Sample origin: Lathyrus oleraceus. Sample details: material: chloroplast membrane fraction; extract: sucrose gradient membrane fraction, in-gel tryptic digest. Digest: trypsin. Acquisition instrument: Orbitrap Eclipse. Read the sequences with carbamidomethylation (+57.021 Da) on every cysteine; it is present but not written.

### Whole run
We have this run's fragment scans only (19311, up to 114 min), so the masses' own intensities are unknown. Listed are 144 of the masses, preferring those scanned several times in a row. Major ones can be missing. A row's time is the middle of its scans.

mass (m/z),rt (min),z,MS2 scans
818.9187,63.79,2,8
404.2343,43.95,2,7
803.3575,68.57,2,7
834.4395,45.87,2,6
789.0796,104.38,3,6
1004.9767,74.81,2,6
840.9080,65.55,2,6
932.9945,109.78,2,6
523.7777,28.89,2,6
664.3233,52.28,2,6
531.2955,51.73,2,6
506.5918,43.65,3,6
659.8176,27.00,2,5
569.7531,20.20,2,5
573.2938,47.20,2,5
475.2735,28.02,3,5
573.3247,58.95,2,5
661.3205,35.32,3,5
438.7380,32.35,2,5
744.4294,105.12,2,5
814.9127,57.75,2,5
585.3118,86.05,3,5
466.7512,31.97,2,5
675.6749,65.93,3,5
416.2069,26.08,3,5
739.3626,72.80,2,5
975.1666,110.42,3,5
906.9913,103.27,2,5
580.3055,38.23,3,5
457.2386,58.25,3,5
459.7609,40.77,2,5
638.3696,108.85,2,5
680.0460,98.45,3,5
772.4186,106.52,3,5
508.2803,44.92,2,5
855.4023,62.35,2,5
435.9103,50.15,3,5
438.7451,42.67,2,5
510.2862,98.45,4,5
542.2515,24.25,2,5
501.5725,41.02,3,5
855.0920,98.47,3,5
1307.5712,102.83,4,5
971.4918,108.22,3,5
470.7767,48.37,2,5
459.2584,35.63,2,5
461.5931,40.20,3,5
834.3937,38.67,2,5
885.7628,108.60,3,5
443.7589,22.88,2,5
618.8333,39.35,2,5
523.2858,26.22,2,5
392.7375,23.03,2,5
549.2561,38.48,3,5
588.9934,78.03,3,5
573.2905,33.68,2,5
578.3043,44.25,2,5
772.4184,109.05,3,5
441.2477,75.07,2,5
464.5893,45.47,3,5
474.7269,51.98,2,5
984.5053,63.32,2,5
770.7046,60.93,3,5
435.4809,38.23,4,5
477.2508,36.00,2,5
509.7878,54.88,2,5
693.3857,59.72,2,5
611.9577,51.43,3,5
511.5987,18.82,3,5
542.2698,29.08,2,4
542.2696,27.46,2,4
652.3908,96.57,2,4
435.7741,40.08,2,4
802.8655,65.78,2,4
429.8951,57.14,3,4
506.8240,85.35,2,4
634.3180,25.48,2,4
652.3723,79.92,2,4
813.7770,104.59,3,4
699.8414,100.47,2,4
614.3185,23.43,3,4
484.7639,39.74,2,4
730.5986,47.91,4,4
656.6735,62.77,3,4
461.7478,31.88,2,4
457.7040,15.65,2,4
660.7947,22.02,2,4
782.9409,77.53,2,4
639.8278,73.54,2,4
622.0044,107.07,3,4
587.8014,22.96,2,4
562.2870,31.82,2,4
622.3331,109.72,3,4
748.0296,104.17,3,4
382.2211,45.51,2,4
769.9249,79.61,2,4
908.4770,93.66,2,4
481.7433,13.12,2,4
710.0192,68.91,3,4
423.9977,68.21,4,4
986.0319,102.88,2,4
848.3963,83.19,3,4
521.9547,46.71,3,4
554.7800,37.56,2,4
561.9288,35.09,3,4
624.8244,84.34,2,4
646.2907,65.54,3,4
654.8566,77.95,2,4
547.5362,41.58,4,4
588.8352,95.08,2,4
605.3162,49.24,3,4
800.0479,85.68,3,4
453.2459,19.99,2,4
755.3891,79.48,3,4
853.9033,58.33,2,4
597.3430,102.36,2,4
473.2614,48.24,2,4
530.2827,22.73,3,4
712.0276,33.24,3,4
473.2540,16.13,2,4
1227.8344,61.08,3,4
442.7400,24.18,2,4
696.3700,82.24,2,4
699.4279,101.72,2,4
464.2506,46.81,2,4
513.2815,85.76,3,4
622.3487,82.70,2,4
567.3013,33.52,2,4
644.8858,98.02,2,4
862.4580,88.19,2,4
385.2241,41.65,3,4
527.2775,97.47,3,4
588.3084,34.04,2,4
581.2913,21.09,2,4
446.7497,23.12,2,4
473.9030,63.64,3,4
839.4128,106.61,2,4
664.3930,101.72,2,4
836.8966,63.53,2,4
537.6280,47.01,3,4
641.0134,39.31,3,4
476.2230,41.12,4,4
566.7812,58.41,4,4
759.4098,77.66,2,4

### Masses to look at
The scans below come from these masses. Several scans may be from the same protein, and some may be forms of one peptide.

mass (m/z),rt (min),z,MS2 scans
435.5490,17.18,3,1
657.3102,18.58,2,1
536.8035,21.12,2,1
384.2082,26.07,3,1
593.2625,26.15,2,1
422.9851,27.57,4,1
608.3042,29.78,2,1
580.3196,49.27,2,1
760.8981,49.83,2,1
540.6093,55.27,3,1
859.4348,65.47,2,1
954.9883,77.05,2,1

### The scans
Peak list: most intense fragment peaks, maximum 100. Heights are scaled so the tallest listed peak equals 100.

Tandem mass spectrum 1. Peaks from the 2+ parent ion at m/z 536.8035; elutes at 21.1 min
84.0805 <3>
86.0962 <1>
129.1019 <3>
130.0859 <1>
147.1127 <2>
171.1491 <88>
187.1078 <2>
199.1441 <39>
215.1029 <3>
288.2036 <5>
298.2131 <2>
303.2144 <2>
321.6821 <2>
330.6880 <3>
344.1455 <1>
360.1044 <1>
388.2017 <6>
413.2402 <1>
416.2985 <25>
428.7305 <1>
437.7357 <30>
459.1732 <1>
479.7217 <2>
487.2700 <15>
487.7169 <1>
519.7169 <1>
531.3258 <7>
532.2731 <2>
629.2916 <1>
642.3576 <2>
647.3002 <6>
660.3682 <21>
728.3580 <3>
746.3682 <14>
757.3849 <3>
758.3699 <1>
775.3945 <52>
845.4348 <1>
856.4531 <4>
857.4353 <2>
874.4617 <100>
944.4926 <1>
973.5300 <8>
Match: VVVDEDLRK [99%]
Source protein: SLH domain-containing protein (KIW84_012805, A0A9D5BIE7)
Assigned peaks: 147.1127 y(1); 303.2144 y(2); 416.2985 y(3); 531.3258 y(4); 660.3682 y(5); 330.6880 y(5)^2; 775.3945 y(6); 388.2017 y(6)^2; 874.4617 y(7); 437.7357 y(7)^2; 973.5300 y(8); 487.2700 y(8)^2; 199.1441 b(2); 298.2131 b(3); 413.2402 b(4); 129.1019 y(1)-H2O; 130.0859 y(1)-NH3; 642.3576 y(5)-H2O; 321.6821 y(5)-H2O^2; 757.3849 y(6)-H2O; 758.3699 y(6)-NH3; 856.4531 y(7)-H2O; 857.4353 y(7)-NH3; 428.7305 y(7)-H2O^2; 171.1491 a(2); 187.1078 int. VD-CO; 215.1029 int. VD; 344.1455 int. VDE; 360.1044 int. DED; 459.1732 int. VDED; 84.0805 immonium K-NH3; 86.0962 immonium L/I

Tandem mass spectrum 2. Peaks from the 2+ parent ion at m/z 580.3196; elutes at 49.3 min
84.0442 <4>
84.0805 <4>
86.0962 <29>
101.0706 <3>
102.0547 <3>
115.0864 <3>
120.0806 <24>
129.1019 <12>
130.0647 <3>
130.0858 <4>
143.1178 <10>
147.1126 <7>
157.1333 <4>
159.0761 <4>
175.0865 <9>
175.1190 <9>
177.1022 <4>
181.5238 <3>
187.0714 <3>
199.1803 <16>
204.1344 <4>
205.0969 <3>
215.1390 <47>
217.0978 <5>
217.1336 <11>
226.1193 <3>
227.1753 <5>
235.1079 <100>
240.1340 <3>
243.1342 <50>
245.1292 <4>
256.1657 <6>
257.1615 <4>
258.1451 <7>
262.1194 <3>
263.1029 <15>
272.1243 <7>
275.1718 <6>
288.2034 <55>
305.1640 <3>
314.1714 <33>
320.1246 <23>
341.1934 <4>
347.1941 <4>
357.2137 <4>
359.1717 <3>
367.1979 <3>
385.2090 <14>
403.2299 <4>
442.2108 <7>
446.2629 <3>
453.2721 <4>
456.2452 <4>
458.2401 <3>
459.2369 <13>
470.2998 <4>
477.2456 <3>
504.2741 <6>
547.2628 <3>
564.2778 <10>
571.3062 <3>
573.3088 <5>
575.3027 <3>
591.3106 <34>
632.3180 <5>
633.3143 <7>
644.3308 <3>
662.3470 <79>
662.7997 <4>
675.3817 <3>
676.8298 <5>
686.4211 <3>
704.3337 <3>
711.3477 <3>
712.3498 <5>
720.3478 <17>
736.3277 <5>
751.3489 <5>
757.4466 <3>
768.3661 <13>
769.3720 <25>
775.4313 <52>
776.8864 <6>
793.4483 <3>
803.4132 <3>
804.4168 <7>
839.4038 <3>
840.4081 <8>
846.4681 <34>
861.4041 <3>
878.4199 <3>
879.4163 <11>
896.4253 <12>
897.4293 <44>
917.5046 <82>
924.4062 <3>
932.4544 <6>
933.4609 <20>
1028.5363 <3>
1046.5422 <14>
Match: LEAALASTDIR [99%]
Source protein: Malonyl-CoA:ACP transacylase (MAT) domain-containing protein (KIW84_054376, A0A9D4WU58)
Assigned peaks: 175.1190 y(1); 288.2034 y(2); 403.2299 y(3); 504.2741 y(4); 591.3106 y(5); 662.3470 y(6); 775.4313 y(7); 846.4681 y(8); 917.5046 y(9); 1046.5422 y(10); 243.1342 b(2); 314.1714 b(3); 385.2090 b(4); 644.3308 y(6)-H2O; 1028.5363 y(10)-H2O; 367.1979 b(4)-H2O; 215.1390 a(2); 357.2137 a(4); 159.0761 int. AS; 256.1657 int. AAL; 272.1243 int. EAA; 84.0442 immonium E-H2O; 86.0962 immonium L/I; 102.0547 immonium E
Probable second peptide in the scan: ILEEVEVAEK (2+), giving 147.1126 y(1); 227.1753 b(2); 347.1941 y(3); 446.2629 y(4); 575.3027 y(5); 803.4132 y(7); 932.4544 y(8)

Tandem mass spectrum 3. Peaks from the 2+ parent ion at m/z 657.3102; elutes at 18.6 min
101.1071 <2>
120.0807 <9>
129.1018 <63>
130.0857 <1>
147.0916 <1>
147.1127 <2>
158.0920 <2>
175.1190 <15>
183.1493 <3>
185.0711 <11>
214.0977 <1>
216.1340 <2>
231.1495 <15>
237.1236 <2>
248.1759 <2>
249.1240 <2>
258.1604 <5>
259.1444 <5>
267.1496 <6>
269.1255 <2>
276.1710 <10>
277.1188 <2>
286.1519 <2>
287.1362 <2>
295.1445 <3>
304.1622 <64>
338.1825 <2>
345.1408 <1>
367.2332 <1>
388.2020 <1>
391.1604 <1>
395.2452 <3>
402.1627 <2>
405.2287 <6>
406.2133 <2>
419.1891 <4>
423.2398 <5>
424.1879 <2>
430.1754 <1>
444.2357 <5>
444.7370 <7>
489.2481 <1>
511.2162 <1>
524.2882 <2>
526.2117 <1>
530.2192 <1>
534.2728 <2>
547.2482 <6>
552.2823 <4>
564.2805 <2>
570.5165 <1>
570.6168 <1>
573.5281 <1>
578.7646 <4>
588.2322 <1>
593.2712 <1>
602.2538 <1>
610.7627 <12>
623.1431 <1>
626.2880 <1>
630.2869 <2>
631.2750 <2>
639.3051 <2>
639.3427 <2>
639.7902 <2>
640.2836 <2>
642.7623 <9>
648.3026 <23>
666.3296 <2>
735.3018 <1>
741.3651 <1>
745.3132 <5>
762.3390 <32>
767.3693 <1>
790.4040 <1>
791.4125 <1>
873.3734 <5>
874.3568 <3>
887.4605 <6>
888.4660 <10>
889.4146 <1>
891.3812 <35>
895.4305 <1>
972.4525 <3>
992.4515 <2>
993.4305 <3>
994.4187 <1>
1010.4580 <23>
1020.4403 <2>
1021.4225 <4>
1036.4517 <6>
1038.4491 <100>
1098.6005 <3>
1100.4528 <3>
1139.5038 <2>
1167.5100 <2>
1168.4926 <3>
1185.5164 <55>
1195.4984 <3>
Match: KFFENTQDER [99%]
Source protein: Uncharacterized protein (KIW84_035357, A0A9D5B5W8)
Assigned peaks: 175.1190 y(1); 304.1622 y(2); 419.1891 y(3); 547.2482 y(4); 762.3390 y(6); 891.3812 y(7); 1038.4491 y(8); 1185.5164 y(9); 276.1710 b(2); 423.2398 b(3); 552.2823 b(4); 666.3296 b(5); 767.3693 b(6); 895.4305 b(7); 1010.4580 b(8); 1139.5038 b(9); 158.0920 y(1)-NH3; 286.1519 y(2)-H2O; 287.1362 y(2)-NH3; 402.1627 y(3)-NH3; 530.2192 y(4)-NH3; 630.2869 y(5)-H2O; 631.2750 y(5)-NH3; 745.3132 y(6)-NH3; 873.3734 y(7)-H2O; 874.3568 y(7)-NH3; 1020.4403 y(8)-H2O; 1021.4225 y(8)-NH3; 511.2162 y(8)-NH3^2; 1167.5100 y(9)-H2O; 1168.4926 y(9)-NH3; 258.1604 b(2)-H2O; 259.1444 b(2)-NH3; 405.2287 b(3)-H2O; 406.2133 b(3)-NH3; 534.2728 b(4)-H2O; 992.4515 b(8)-H2O; 993.4305 b(8)-NH3; 101.1071 a(1); 248.1759 a(2); 395.2452 a(3); 524.2882 a(4); 249.1240 int. FE-CO; 267.1496 int. FF-CO; 277.1188 int. FE; 295.1445 int. FF; 345.1408 int. ENT; 391.1604 int. FEN; 424.1879 int. FFE; 120.0807 immonium F

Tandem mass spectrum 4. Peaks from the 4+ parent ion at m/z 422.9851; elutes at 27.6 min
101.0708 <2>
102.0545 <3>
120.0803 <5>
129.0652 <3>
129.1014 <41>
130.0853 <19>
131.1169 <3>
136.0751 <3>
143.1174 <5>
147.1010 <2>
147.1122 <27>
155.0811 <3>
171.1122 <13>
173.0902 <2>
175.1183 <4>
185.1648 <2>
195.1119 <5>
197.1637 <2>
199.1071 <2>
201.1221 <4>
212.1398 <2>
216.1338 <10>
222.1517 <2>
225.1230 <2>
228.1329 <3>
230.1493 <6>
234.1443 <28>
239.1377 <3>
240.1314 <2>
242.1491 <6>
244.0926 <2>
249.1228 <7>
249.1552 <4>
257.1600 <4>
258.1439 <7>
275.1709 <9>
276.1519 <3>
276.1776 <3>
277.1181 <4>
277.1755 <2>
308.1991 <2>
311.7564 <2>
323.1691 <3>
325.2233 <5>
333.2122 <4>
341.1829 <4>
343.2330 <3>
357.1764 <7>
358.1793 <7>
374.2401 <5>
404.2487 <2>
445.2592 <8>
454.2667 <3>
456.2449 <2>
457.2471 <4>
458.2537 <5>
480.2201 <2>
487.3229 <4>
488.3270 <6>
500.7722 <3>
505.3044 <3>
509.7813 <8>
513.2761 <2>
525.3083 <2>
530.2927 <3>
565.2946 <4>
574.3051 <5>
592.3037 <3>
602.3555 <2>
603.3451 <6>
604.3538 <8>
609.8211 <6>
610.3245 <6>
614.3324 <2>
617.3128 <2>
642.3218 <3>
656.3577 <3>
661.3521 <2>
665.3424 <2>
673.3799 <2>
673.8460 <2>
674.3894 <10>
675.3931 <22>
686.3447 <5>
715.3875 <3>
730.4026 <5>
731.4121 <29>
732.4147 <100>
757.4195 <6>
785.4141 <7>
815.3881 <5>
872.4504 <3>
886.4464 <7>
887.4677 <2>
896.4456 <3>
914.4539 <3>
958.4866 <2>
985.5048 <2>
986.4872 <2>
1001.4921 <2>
Match: TKLQAEELRDTAVSK [99%]
Source protein: SLH domain-containing protein (KIW84_012805, A0A9D5BIE7)
Assigned peaks: 147.1122 y(1); 234.1443 y(2); 333.2122 y(3); 404.2487 y(4); 505.3044 y(5); 445.2592 y(8)^2; 509.7813 y(9)^2; 574.3051 y(10)^2; 609.8211 y(11)^2; 673.8460 y(12)^2; 730.4026 y(13)^2; 230.1493 b(2); 343.2330 b(3); 457.2471 b(8)^2; 129.1014 y(1)-H2O; 130.0853 y(1)-NH3; 216.1338 y(2)-H2O; 500.7722 y(9)-H2O^2; 565.2946 y(10)-H2O^2; 665.3424 y(12)-NH3^2; 212.1398 b(2)-H2O; 325.2233 b(3)-H2O; 454.2667 b(4)-NH3; 525.3083 b(5)-NH3; 240.1314 int. AVS-H2O; 258.1439 int. AVS; 101.0708 immonium Q; 102.0545 immonium E; 610.3245 y(11)^2 iso1
Probable second peptide in the scan: LGADIVQK (2+), giving 171.1122 b(2); 242.1491 b(3); 275.1709 y(2); 357.1764 b(4); 374.2401 y(3); 487.3229 y(4)

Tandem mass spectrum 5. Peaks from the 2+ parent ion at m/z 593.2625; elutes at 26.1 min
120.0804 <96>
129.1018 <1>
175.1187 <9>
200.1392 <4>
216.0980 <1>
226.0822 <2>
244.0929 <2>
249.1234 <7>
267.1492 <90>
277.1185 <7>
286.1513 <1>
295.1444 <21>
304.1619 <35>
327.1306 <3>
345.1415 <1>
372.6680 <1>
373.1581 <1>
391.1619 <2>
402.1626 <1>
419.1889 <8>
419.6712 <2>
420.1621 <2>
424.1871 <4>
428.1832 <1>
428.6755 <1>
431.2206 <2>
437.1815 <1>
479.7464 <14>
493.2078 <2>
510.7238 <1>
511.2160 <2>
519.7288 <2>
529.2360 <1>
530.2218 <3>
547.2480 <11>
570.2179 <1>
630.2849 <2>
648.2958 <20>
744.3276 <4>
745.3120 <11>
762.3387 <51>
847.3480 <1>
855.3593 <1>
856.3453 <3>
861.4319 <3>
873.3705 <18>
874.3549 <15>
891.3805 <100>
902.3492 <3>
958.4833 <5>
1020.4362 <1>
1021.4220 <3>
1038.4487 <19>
Against scan 3, the neutral mass is about 128.10 Da lighter. Recurring here: scan 3's y(1), y(2), y(3), y(4), y(6), y(7) and y(8). Moved by the same mass: scan 3's b(3) to 295.1444 (b(2) here), b(4) to 424.1871 (b(3) here).
Match: FFENTQDER [99%]
Source protein: Uncharacterized protein (KIW84_035357, A0A9D5B5W8)
Assigned peaks: 175.1187 y(1); 304.1619 y(2); 419.1889 y(3); 547.2480 y(4); 648.2958 y(5); 762.3387 y(6); 891.3805 y(7); 1038.4487 y(8); 519.7288 y(8)^2; 295.1444 b(2); 424.1871 b(3); 286.1513 y(2)-H2O; 402.1626 y(3)-NH3; 529.2360 y(4)-H2O; 530.2218 y(4)-NH3; 630.2849 y(5)-H2O; 744.3276 y(6)-H2O; 745.3120 y(6)-NH3; 372.6680 y(6)-H2O^2; 373.1581 y(6)-NH3^2; 873.3705 y(7)-H2O; 874.3549 y(7)-NH3; 1020.4362 y(8)-H2O; 1021.4220 y(8)-NH3; 510.7238 y(8)-H2O^2; 511.2160 y(8)-NH3^2; 267.1492 a(2); 216.0980 int. NT; 226.0822 int. EN-H2O; 244.0929 int. EN; 249.1234 int. FE-CO; 277.1185 int. FE; 327.1306 int. ENT-H2O; 345.1415 int. ENT; 391.1619 int. FEN; 120.0804 immonium F

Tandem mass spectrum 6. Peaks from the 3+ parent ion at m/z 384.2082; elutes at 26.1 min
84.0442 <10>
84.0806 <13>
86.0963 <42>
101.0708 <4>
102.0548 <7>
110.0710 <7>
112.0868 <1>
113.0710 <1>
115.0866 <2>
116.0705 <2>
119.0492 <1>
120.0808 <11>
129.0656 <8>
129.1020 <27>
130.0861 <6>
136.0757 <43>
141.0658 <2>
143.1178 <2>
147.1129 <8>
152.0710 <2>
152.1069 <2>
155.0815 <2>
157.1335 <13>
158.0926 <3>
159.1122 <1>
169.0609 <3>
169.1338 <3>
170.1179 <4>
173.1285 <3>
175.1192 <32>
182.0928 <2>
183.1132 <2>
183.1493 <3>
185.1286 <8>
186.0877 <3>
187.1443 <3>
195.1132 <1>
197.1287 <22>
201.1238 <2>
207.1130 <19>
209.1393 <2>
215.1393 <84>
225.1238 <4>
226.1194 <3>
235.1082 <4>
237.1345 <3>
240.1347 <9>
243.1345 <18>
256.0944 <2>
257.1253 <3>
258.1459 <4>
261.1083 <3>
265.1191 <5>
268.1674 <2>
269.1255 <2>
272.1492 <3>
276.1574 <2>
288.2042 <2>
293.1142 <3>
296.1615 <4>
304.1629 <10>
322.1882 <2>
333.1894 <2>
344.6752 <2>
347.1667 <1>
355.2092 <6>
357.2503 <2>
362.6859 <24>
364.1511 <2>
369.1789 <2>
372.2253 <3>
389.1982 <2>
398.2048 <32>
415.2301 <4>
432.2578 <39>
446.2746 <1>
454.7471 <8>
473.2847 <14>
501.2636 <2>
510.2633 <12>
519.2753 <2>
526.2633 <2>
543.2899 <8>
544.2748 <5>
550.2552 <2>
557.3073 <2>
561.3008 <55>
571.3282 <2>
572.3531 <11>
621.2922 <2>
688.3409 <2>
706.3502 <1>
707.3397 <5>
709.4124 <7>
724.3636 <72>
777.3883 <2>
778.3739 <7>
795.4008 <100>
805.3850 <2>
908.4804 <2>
Match: LEIAYEKER [99%]
Source protein: SLH domain-containing protein (KIW84_012805, A0A9D5BIE7)
Assigned peaks: 175.1192 y(1); 304.1629 y(2); 432.2578 y(3); 561.3008 y(4); 724.3636 y(5); 362.6859 y(5)^2; 795.4008 y(6); 398.2048 y(6)^2; 908.4804 y(7); 454.7471 y(7)^2; 243.1345 b(2); 158.0926 y(1)-NH3; 415.2301 y(3)-NH3; 543.2899 y(4)-H2O; 544.2748 y(4)-NH3; 272.1492 y(4)-H2O^2; 706.3502 y(5)-H2O; 707.3397 y(5)-NH3; 777.3883 y(6)-H2O; 778.3739 y(6)-NH3; 389.1982 y(6)-H2O^2; 510.2633 y(8)-H2O^2; 225.1238 b(2)-H2O; 215.1393 a(2); 157.1335 int. IA-CO; 185.1286 int. IA; 207.1130 int. AY-CO; 235.1082 int. AY; 240.1347 int. EK-H2O; 258.1459 int. EK; 265.1191 int. YE-CO; 293.1142 int. YE; 364.1511 int. AYE; 550.2552 int. YEKE; 84.0442 immonium E-H2O; 84.0806 immonium K-NH3; 86.0963 immonium L/I; 102.0548 immonium E; 112.0868 immonium R-NH3; 136.0757 immonium Y

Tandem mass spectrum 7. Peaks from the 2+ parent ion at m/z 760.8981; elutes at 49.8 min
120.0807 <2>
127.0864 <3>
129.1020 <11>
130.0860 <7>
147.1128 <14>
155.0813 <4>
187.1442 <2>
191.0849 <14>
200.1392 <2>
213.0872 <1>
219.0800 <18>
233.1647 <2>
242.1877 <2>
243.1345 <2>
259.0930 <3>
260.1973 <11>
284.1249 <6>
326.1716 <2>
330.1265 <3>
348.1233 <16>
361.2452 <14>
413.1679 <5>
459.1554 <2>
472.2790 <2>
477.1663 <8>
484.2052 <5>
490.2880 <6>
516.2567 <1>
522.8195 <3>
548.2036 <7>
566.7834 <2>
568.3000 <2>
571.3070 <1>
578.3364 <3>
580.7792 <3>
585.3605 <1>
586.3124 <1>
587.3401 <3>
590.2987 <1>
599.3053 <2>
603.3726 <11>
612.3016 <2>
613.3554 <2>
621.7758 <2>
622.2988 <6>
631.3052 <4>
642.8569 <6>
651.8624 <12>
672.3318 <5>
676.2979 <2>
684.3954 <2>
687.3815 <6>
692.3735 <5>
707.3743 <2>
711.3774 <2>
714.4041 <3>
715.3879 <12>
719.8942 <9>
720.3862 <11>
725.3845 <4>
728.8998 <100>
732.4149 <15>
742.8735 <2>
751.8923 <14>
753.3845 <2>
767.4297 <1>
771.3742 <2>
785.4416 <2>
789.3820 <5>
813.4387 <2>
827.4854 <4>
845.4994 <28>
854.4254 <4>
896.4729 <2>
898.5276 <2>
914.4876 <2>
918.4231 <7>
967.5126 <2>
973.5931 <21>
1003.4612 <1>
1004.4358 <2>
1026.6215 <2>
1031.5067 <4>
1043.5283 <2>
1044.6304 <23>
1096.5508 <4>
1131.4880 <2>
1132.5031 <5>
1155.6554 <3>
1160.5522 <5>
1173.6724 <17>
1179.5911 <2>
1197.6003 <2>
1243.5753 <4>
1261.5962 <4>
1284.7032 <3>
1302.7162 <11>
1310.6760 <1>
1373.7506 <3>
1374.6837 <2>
Match: M(+15.99)AEEAKLELETLK [99%]
Source protein: SLH domain-containing protein (KIW84_012805, A0A9D5BIE7)
Assigned peaks: 147.1128 y(1); 260.1973 y(2); 361.2452 y(3); 490.2880 y(4); 603.3726 y(5); 732.4149 y(6); 845.4994 y(7); 973.5931 y(8); 1044.6304 y(9); 522.8195 y(9)^2; 1173.6724 y(10); 587.3401 y(10)^2; 1302.7162 y(11); 651.8624 y(11)^2; 1373.7506 y(12); 687.3815 y(12)^2; 219.0800 b(2); 348.1233 b(3); 477.1663 b(4); 548.2036 b(5); 676.2979 b(6); 789.3820 b(7); 918.4231 b(8); 1031.5067 b(9); 516.2567 b(9)^2; 1160.5522 b(10); 580.7792 b(10)^2; 1261.5962 b(11); 631.3052 b(11)^2; 1374.6837 b(12); 129.1020 y(1)-H2O; 130.0860 y(1)-NH3; 242.1877 y(2)-H2O; 472.2790 y(4)-H2O; 585.3605 y(5)-H2O; 714.4041 y(6)-H2O; 715.3879 y(6)-NH3; 827.4854 y(7)-H2O; 1026.6215 y(9)-H2O; 1155.6554 y(10)-H2O; 578.3364 y(10)-H2O^2; 1284.7032 y(11)-H2O; 642.8569 y(11)-H2O^2; 155.0813 b(2)-CH4SO; 284.1249 b(3)-CH4SO; 413.1679 b(4)-CH4SO; 459.1554 b(4)-H2O; 484.2052 b(5)-CH4SO; 612.3016 b(6)-CH4SO; 725.3845 b(7)-CH4SO; 771.3742 b(7)-H2O; 854.4254 b(8)-CH4SO; 967.5126 b(9)-CH4SO; 1096.5508 b(10)-CH4SO; 1197.6003 b(11)-CH4SO; 622.2988 b(11)-H2O^2; 191.0849 a(2); 728.8998 p-CH4SO^2; 751.8923 p-H2O^2; 200.1392 int. AK; 243.1345 int. LE; 259.0930 int. EE

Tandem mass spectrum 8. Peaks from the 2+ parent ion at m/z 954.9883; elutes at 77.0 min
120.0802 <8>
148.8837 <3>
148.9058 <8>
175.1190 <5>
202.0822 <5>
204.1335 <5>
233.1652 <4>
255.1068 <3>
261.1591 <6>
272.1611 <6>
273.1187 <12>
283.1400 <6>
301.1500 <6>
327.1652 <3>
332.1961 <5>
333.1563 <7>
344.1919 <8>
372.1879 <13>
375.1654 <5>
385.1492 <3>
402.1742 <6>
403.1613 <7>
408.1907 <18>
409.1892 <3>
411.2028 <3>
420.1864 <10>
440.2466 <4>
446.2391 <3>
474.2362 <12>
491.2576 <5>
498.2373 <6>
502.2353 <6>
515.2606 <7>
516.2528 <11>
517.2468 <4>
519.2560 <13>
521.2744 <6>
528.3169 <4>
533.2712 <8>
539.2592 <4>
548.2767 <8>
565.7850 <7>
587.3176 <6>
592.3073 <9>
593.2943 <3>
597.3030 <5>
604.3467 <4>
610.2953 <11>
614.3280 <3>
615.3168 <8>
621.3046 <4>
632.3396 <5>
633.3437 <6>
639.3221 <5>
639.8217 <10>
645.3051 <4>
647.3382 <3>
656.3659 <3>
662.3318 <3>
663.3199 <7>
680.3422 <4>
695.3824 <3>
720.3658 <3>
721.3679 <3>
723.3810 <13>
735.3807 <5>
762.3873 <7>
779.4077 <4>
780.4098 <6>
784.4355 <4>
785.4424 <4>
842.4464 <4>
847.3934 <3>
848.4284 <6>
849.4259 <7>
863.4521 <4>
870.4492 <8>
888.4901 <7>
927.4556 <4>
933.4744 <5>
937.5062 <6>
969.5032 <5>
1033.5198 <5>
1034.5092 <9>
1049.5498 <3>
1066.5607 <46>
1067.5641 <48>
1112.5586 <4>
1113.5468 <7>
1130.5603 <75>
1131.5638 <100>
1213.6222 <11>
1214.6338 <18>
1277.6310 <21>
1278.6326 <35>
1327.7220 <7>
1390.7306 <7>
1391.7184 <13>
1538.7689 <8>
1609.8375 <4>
Match: VSNAFLFPGQGAQAIGM(+15.99)GK [99%]
Source protein: Malonyl-CoA:ACP transacylase (MAT) domain-containing protein (KIW84_054376, A0A9D4WU58)
Assigned peaks: 204.1335 y(2); 408.1907 y(4); 521.2744 y(5); 592.3073 y(6); 720.3658 y(7); 848.4284 y(9); 1130.5603 y(12); 565.7850 y(12)^2; 1277.6310 y(13); 639.3221 y(13)^2; 301.1500 b(3); 372.1879 b(4); 519.2560 b(5); 632.3396 b(6); 779.4077 b(7); 933.4744 b(9); 333.1563 y(3)-H2O; 528.3169 y(6)-CH4SO; 784.4355 y(9)-CH4SO; 1066.5607 y(12)-CH4SO; 283.1400 b(3)-H2O; 614.3280 b(6)-H2O; 615.3168 b(6)-NH3; 762.3873 b(7)-NH3; 344.1919 a(4); 491.2576 a(5); 604.3467 a(6); 255.1068 int. SNA-H2O; 273.1187 int. SNA; 332.1961 int. AFL; 420.1864 int. SNAF; 446.2391 int. NAFL; 539.2592 int. PGQGAQ; 120.0802 immonium F; 849.4259 y(9) iso1; 1067.5641 y(12)-CH4SO iso1; 1131.5638 y(12) iso1

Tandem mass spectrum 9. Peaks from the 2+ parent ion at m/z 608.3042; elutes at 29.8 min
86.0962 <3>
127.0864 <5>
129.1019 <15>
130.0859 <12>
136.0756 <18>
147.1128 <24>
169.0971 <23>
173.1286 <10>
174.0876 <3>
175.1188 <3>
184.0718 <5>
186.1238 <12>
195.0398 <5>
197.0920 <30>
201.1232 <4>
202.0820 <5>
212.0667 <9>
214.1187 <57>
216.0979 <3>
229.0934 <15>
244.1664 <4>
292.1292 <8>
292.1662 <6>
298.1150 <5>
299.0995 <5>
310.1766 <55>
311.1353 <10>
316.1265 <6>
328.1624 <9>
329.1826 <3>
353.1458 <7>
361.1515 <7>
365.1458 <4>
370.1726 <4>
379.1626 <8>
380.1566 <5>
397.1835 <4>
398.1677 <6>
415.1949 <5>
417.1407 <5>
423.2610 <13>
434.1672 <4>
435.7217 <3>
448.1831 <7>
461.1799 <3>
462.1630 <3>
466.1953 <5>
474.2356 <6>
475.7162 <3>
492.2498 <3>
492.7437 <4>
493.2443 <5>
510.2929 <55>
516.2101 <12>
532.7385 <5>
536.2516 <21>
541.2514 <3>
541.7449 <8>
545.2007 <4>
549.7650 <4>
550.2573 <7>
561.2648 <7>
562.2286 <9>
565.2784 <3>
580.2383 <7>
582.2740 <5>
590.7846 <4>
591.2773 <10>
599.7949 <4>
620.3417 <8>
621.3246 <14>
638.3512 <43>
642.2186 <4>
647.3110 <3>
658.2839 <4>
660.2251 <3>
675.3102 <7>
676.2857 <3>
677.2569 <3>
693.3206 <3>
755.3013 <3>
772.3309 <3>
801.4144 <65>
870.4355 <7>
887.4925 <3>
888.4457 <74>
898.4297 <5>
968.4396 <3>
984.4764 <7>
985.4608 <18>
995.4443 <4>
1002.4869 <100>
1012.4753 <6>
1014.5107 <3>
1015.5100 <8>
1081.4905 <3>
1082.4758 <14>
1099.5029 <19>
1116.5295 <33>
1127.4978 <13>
Match: VNNSYQSIYK [99%]
Source protein: GrpE protein homolog (KIW84_032845, A0A9D4XVC0)
Assigned peaks: 147.1128 y(1); 310.1766 y(2); 423.2610 y(3); 510.2929 y(4); 638.3512 y(5); 801.4144 y(6); 888.4457 y(7); 1002.4869 y(8); 1116.5295 y(9); 214.1187 b(2); 328.1624 b(3); 415.1949 b(4); 129.1019 y(1)-H2O; 130.0859 y(1)-NH3; 292.1662 y(2)-H2O; 620.3417 y(5)-H2O; 621.3246 y(5)-NH3; 870.4355 y(7)-H2O; 435.7217 y(7)-H2O^2; 984.4764 y(8)-H2O; 985.4608 y(8)-NH3; 492.7437 y(8)-H2O^2; 1099.5029 y(9)-NH3; 549.7650 y(9)-H2O^2; 550.2573 y(9)-NH3^2; 197.0920 b(2)-NH3; 311.1353 b(3)-NH3; 397.1835 b(4)-H2O; 398.1677 b(4)-NH3; 186.1238 a(2); 599.7949 p-NH3^2; 173.1286 int. SI-CO; 174.0876 int. NS-CO; 184.0718 int. NS-H2O; 201.1232 int. SI; 202.0820 int. NS; 216.0979 int. QS; 229.0934 int. NN; 292.1292 int. YQ; 298.1150 int. NNS-H2O; 316.1265 int. NNS; 329.1826 int. QSI; 361.1515 int. SYQ-H2O; 365.1458 int. NSY; 379.1626 int. SYQ; 466.1953 int. SYQS; 86.0962 immonium L/I; 136.0756 immonium Y

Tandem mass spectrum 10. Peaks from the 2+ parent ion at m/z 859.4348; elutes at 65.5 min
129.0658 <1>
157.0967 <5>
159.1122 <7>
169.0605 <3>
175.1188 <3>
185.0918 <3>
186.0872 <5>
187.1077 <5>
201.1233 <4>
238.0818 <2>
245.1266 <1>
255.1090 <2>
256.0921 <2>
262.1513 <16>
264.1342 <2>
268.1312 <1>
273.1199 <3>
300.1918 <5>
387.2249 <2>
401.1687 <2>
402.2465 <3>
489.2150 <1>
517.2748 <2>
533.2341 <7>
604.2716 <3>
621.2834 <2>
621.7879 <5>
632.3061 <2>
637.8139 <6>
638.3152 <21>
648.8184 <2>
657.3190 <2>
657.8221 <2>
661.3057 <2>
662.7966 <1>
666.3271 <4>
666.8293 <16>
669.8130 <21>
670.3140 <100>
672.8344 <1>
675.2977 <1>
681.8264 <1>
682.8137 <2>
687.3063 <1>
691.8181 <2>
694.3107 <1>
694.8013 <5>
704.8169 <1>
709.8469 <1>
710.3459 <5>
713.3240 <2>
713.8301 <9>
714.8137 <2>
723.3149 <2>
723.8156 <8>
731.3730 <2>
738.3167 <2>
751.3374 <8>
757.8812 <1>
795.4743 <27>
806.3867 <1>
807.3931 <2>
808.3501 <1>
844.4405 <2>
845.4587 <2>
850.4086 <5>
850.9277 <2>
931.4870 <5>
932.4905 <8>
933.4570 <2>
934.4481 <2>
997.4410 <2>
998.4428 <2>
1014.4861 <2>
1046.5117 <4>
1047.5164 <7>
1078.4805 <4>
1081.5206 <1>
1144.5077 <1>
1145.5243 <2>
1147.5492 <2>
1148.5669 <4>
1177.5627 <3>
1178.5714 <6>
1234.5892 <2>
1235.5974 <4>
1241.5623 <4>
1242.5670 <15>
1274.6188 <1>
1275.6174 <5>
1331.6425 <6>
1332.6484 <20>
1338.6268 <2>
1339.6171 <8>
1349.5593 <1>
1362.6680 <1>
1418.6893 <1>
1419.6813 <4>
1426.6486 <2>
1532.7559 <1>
Match: SVLSPSTN(+0.98)SLVDDQVR [90%]
Source protein: SLH domain-containing protein (KIW84_012805, A0A9D5BIE7)
Assigned peaks: 175.1188 y(1); 402.2465 y(3); 517.2748 y(4); 632.3061 y(5); 731.3730 y(6); 931.4870 y(8); 1046.5117 y(9); 1147.5492 y(10); 1234.5892 y(11); 1331.6425 y(12); 666.3271 y(12)^2; 1418.6893 y(13); 709.8469 y(13)^2; 187.1077 b(2); 300.1918 b(3); 387.2249 b(4); 657.3190 y(12)-H2O^2; 657.8221 y(12)-NH3^2; 757.8812 y(14)-NH3^2; 159.1122 a(2); 850.9277 p-NH3^2

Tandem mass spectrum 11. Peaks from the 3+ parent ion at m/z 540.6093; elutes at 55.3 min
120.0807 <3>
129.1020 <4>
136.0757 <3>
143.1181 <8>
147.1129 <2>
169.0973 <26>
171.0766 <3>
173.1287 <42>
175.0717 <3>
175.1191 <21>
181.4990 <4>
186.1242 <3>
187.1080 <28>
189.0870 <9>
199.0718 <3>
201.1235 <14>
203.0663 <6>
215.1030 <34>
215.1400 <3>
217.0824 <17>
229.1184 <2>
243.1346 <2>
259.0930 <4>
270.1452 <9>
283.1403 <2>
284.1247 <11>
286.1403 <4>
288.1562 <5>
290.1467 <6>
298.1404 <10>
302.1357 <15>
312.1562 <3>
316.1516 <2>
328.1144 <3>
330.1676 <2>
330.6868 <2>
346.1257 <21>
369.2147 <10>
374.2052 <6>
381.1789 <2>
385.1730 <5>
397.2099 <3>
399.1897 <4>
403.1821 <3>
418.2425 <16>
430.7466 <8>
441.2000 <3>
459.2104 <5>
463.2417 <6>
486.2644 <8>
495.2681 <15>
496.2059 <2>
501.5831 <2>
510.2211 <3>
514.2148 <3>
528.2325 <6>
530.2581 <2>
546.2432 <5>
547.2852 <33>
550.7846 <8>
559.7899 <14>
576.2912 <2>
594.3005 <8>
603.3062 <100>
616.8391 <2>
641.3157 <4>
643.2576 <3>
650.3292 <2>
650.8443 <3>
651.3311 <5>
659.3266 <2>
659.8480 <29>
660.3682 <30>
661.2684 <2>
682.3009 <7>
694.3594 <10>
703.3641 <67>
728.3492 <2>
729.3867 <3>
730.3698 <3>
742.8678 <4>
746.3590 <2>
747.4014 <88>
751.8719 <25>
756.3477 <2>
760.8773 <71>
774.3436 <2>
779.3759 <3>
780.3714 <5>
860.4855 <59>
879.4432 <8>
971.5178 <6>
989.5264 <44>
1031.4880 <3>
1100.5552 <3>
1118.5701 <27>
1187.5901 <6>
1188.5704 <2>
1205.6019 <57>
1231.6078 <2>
Match: VDSLSEELSIEKDR [99%]
Source protein: GrpE protein homolog (KIW84_032845, A0A9D4XVC0)
Assigned peaks: 175.1191 y(1); 290.1467 y(2); 418.2425 y(3); 547.2852 y(4); 660.3682 y(5); 330.6868 y(5)^2; 747.4014 y(6); 374.2052 y(6)^2; 860.4855 y(7); 430.7466 y(7)^2; 989.5264 y(8); 495.2681 y(8)^2; 1118.5701 y(9); 559.7899 y(9)^2; 1205.6019 y(10); 603.3062 y(10)^2; 659.8480 y(11)^2; 703.3641 y(12)^2; 760.8773 y(13)^2; 215.1030 b(2); 302.1357 b(3); 530.2581 y(4)-NH3; 729.3867 y(6)-H2O; 730.3698 y(6)-NH3; 971.5178 y(8)-H2O; 486.2644 y(8)-H2O^2; 1100.5552 y(9)-H2O; 550.7846 y(9)-H2O^2; 1187.5901 y(10)-H2O; 1188.5704 y(10)-NH3; 594.3005 y(10)-H2O^2; 650.8443 y(11)-H2O^2; 651.3311 y(11)-NH3^2; 694.3594 y(12)-H2O^2; 751.8719 y(13)-H2O^2; 284.1247 b(3)-H2O; 397.2099 b(4)-H2O; 187.1080 a(2); 173.1287 int. SL-CO; 175.0717 int. DS-CO; 189.0870 int. SE-CO; 199.0718 int. SE-H2O; 201.1235 int. SL; 203.0663 int. DS; 215.1400 int. EL-CO; 217.0824 int. SE; 243.1346 int. EL; 259.0930 int. EE; 270.1452 int. SLS-H2O; 288.1562 int. SLS; 298.1404 int. DSL-H2O; 312.1562 int. LSE-H2O; 316.1516 int. DSL; 328.1144 int. SEE-H2O; 330.1676 int. LSE; 346.1257 int. SEE; 403.1821 int. DSLS; 459.2104 int. LSEE

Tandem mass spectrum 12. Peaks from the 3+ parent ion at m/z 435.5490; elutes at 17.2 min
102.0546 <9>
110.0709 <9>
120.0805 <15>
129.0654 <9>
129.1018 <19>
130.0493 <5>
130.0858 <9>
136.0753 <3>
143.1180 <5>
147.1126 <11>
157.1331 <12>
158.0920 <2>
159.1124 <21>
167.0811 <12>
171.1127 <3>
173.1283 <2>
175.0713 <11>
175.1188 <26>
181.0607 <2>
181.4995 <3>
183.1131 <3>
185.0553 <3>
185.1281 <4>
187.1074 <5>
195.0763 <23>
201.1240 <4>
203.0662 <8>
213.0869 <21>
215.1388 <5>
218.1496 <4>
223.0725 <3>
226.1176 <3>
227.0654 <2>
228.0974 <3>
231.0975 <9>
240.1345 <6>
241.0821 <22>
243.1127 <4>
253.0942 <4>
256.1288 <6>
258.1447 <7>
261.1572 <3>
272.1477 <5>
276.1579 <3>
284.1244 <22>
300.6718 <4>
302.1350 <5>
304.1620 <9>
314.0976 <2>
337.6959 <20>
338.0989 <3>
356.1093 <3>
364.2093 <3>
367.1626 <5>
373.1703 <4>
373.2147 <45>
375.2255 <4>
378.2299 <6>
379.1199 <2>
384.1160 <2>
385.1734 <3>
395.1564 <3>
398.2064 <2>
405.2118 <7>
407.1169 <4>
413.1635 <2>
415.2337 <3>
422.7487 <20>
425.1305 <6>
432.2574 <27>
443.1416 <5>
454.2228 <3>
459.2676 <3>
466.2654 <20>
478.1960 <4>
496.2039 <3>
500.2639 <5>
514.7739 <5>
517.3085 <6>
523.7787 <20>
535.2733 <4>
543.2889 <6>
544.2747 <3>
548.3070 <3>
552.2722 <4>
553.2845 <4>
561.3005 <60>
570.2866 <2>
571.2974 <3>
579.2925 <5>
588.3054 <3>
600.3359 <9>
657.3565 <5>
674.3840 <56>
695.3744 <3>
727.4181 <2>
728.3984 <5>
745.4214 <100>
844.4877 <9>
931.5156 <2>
Match: EEDSVALEKER [99%]
Source protein: SLH domain-containing protein (KIW84_012805, A0A9D5BIE7)
Assigned peaks: 175.1188 y(1); 304.1620 y(2); 432.2574 y(3); 561.3005 y(4); 674.3840 y(5); 337.6959 y(5)^2; 745.4214 y(6); 373.2147 y(6)^2; 844.4877 y(7); 422.7487 y(7)^2; 931.5156 y(8); 466.2654 y(8)^2; 523.7787 y(9)^2; 588.3054 y(10)^2; 158.0920 y(1)-NH3; 415.2337 y(3)-NH3; 543.2889 y(4)-H2O; 544.2747 y(4)-NH3; 272.1477 y(4)-H2O^2; 657.3565 y(5)-NH3; 727.4181 y(6)-H2O; 728.3984 y(6)-NH3; 364.2093 y(6)-H2O^2; 514.7739 y(9)-H2O^2; 579.2925 y(10)-H2O^2; 241.0821 b(2)-H2O; 356.1093 b(3)-H2O; 443.1416 b(4)-H2O; 102.0546 a(1); 231.0975 a(2); 143.1180 int. VA-CO; 157.1331 int. AL-CO; 159.1124 int. SV-CO; 171.1127 int. VA; 175.0713 int. DS-CO; 185.0553 int. DS-H2O; 185.1281 int. AL; 187.1074 int. SV; 203.0662 int. DS; 240.1345 int. EK-H2O; 258.1447 int. EK; 284.1244 int. DSV-H2O; 302.1350 int. DSV; 373.1703 int. DSVA

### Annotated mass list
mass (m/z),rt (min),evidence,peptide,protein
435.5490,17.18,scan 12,EEDSVALEKER,SLH domain-containing protein (A0A9D5BIE7)
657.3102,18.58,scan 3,KFFENTQDER,Uncharacterized protein (A0A9D5B5W8)
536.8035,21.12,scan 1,VVVDEDLRK,SLH domain-containing protein (A0A9D5BIE7)
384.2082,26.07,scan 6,LEIAYEKER,SLH domain-containing protein (A0A9D5BIE7)
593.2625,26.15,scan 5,FFENTQDER,Uncharacterized protein (A0A9D5B5W8)
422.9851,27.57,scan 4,TKLQAEELRDTAVSK,SLH domain-containing protein (A0A9D5BIE7)
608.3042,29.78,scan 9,VNNSYQSIYK,GrpE protein homolog (A0A9D4XVC0)
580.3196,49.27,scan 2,LEAALASTDIR,Malonyl-CoA:ACP transacylase (MAT) domain-containing protein (A0A9D4WU58)
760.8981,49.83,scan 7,M(+15.99)AEEAKLELETLK,SLH domain-containing protein (A0A9D5BIE7)
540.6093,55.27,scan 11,VDSLSEELSIEKDR,GrpE protein homolog (A0A9D4XVC0)
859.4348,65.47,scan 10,SVLSPSTN(+0.98)SLVDDQVR,SLH domain-containing protein (A0A9D5BIE7)
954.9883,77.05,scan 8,VSNAFLFPGQGAQAIGM(+15.99)GK,Malonyl-CoA:ACP transacylase (MAT) domain-containing protein (A0A9D4WU58)

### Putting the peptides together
- Scans 1, 4, 6, 7, 10 and 12: 6 peptides of SLH domain-containing protein (KIW84_012805, A0A9D5BIE7). These scans cover residues 397-412, 718-730, 734-744, 773-781, 845-853 and 922-936 of its 983 residues.
- Scans 2 and 8: 2 peptides of Malonyl-CoA:ACP transacylase (MAT) domain-containing protein (KIW84_054376, A0A9D4WU58). These scans cover residues 77-95 and 295-305 of its 382 residues.
- Scans 3 and 5: 2 peptides of Uncharacterized protein (KIW84_035357, A0A9D5B5W8). These scans cover residues 125-134 of its 195 residues.
- Scans 9 and 11: 2 peptides of GrpE protein homolog (KIW84_032845, A0A9D4XVC0). These scans cover residues 149-162 and 220-229 of its 329 residues.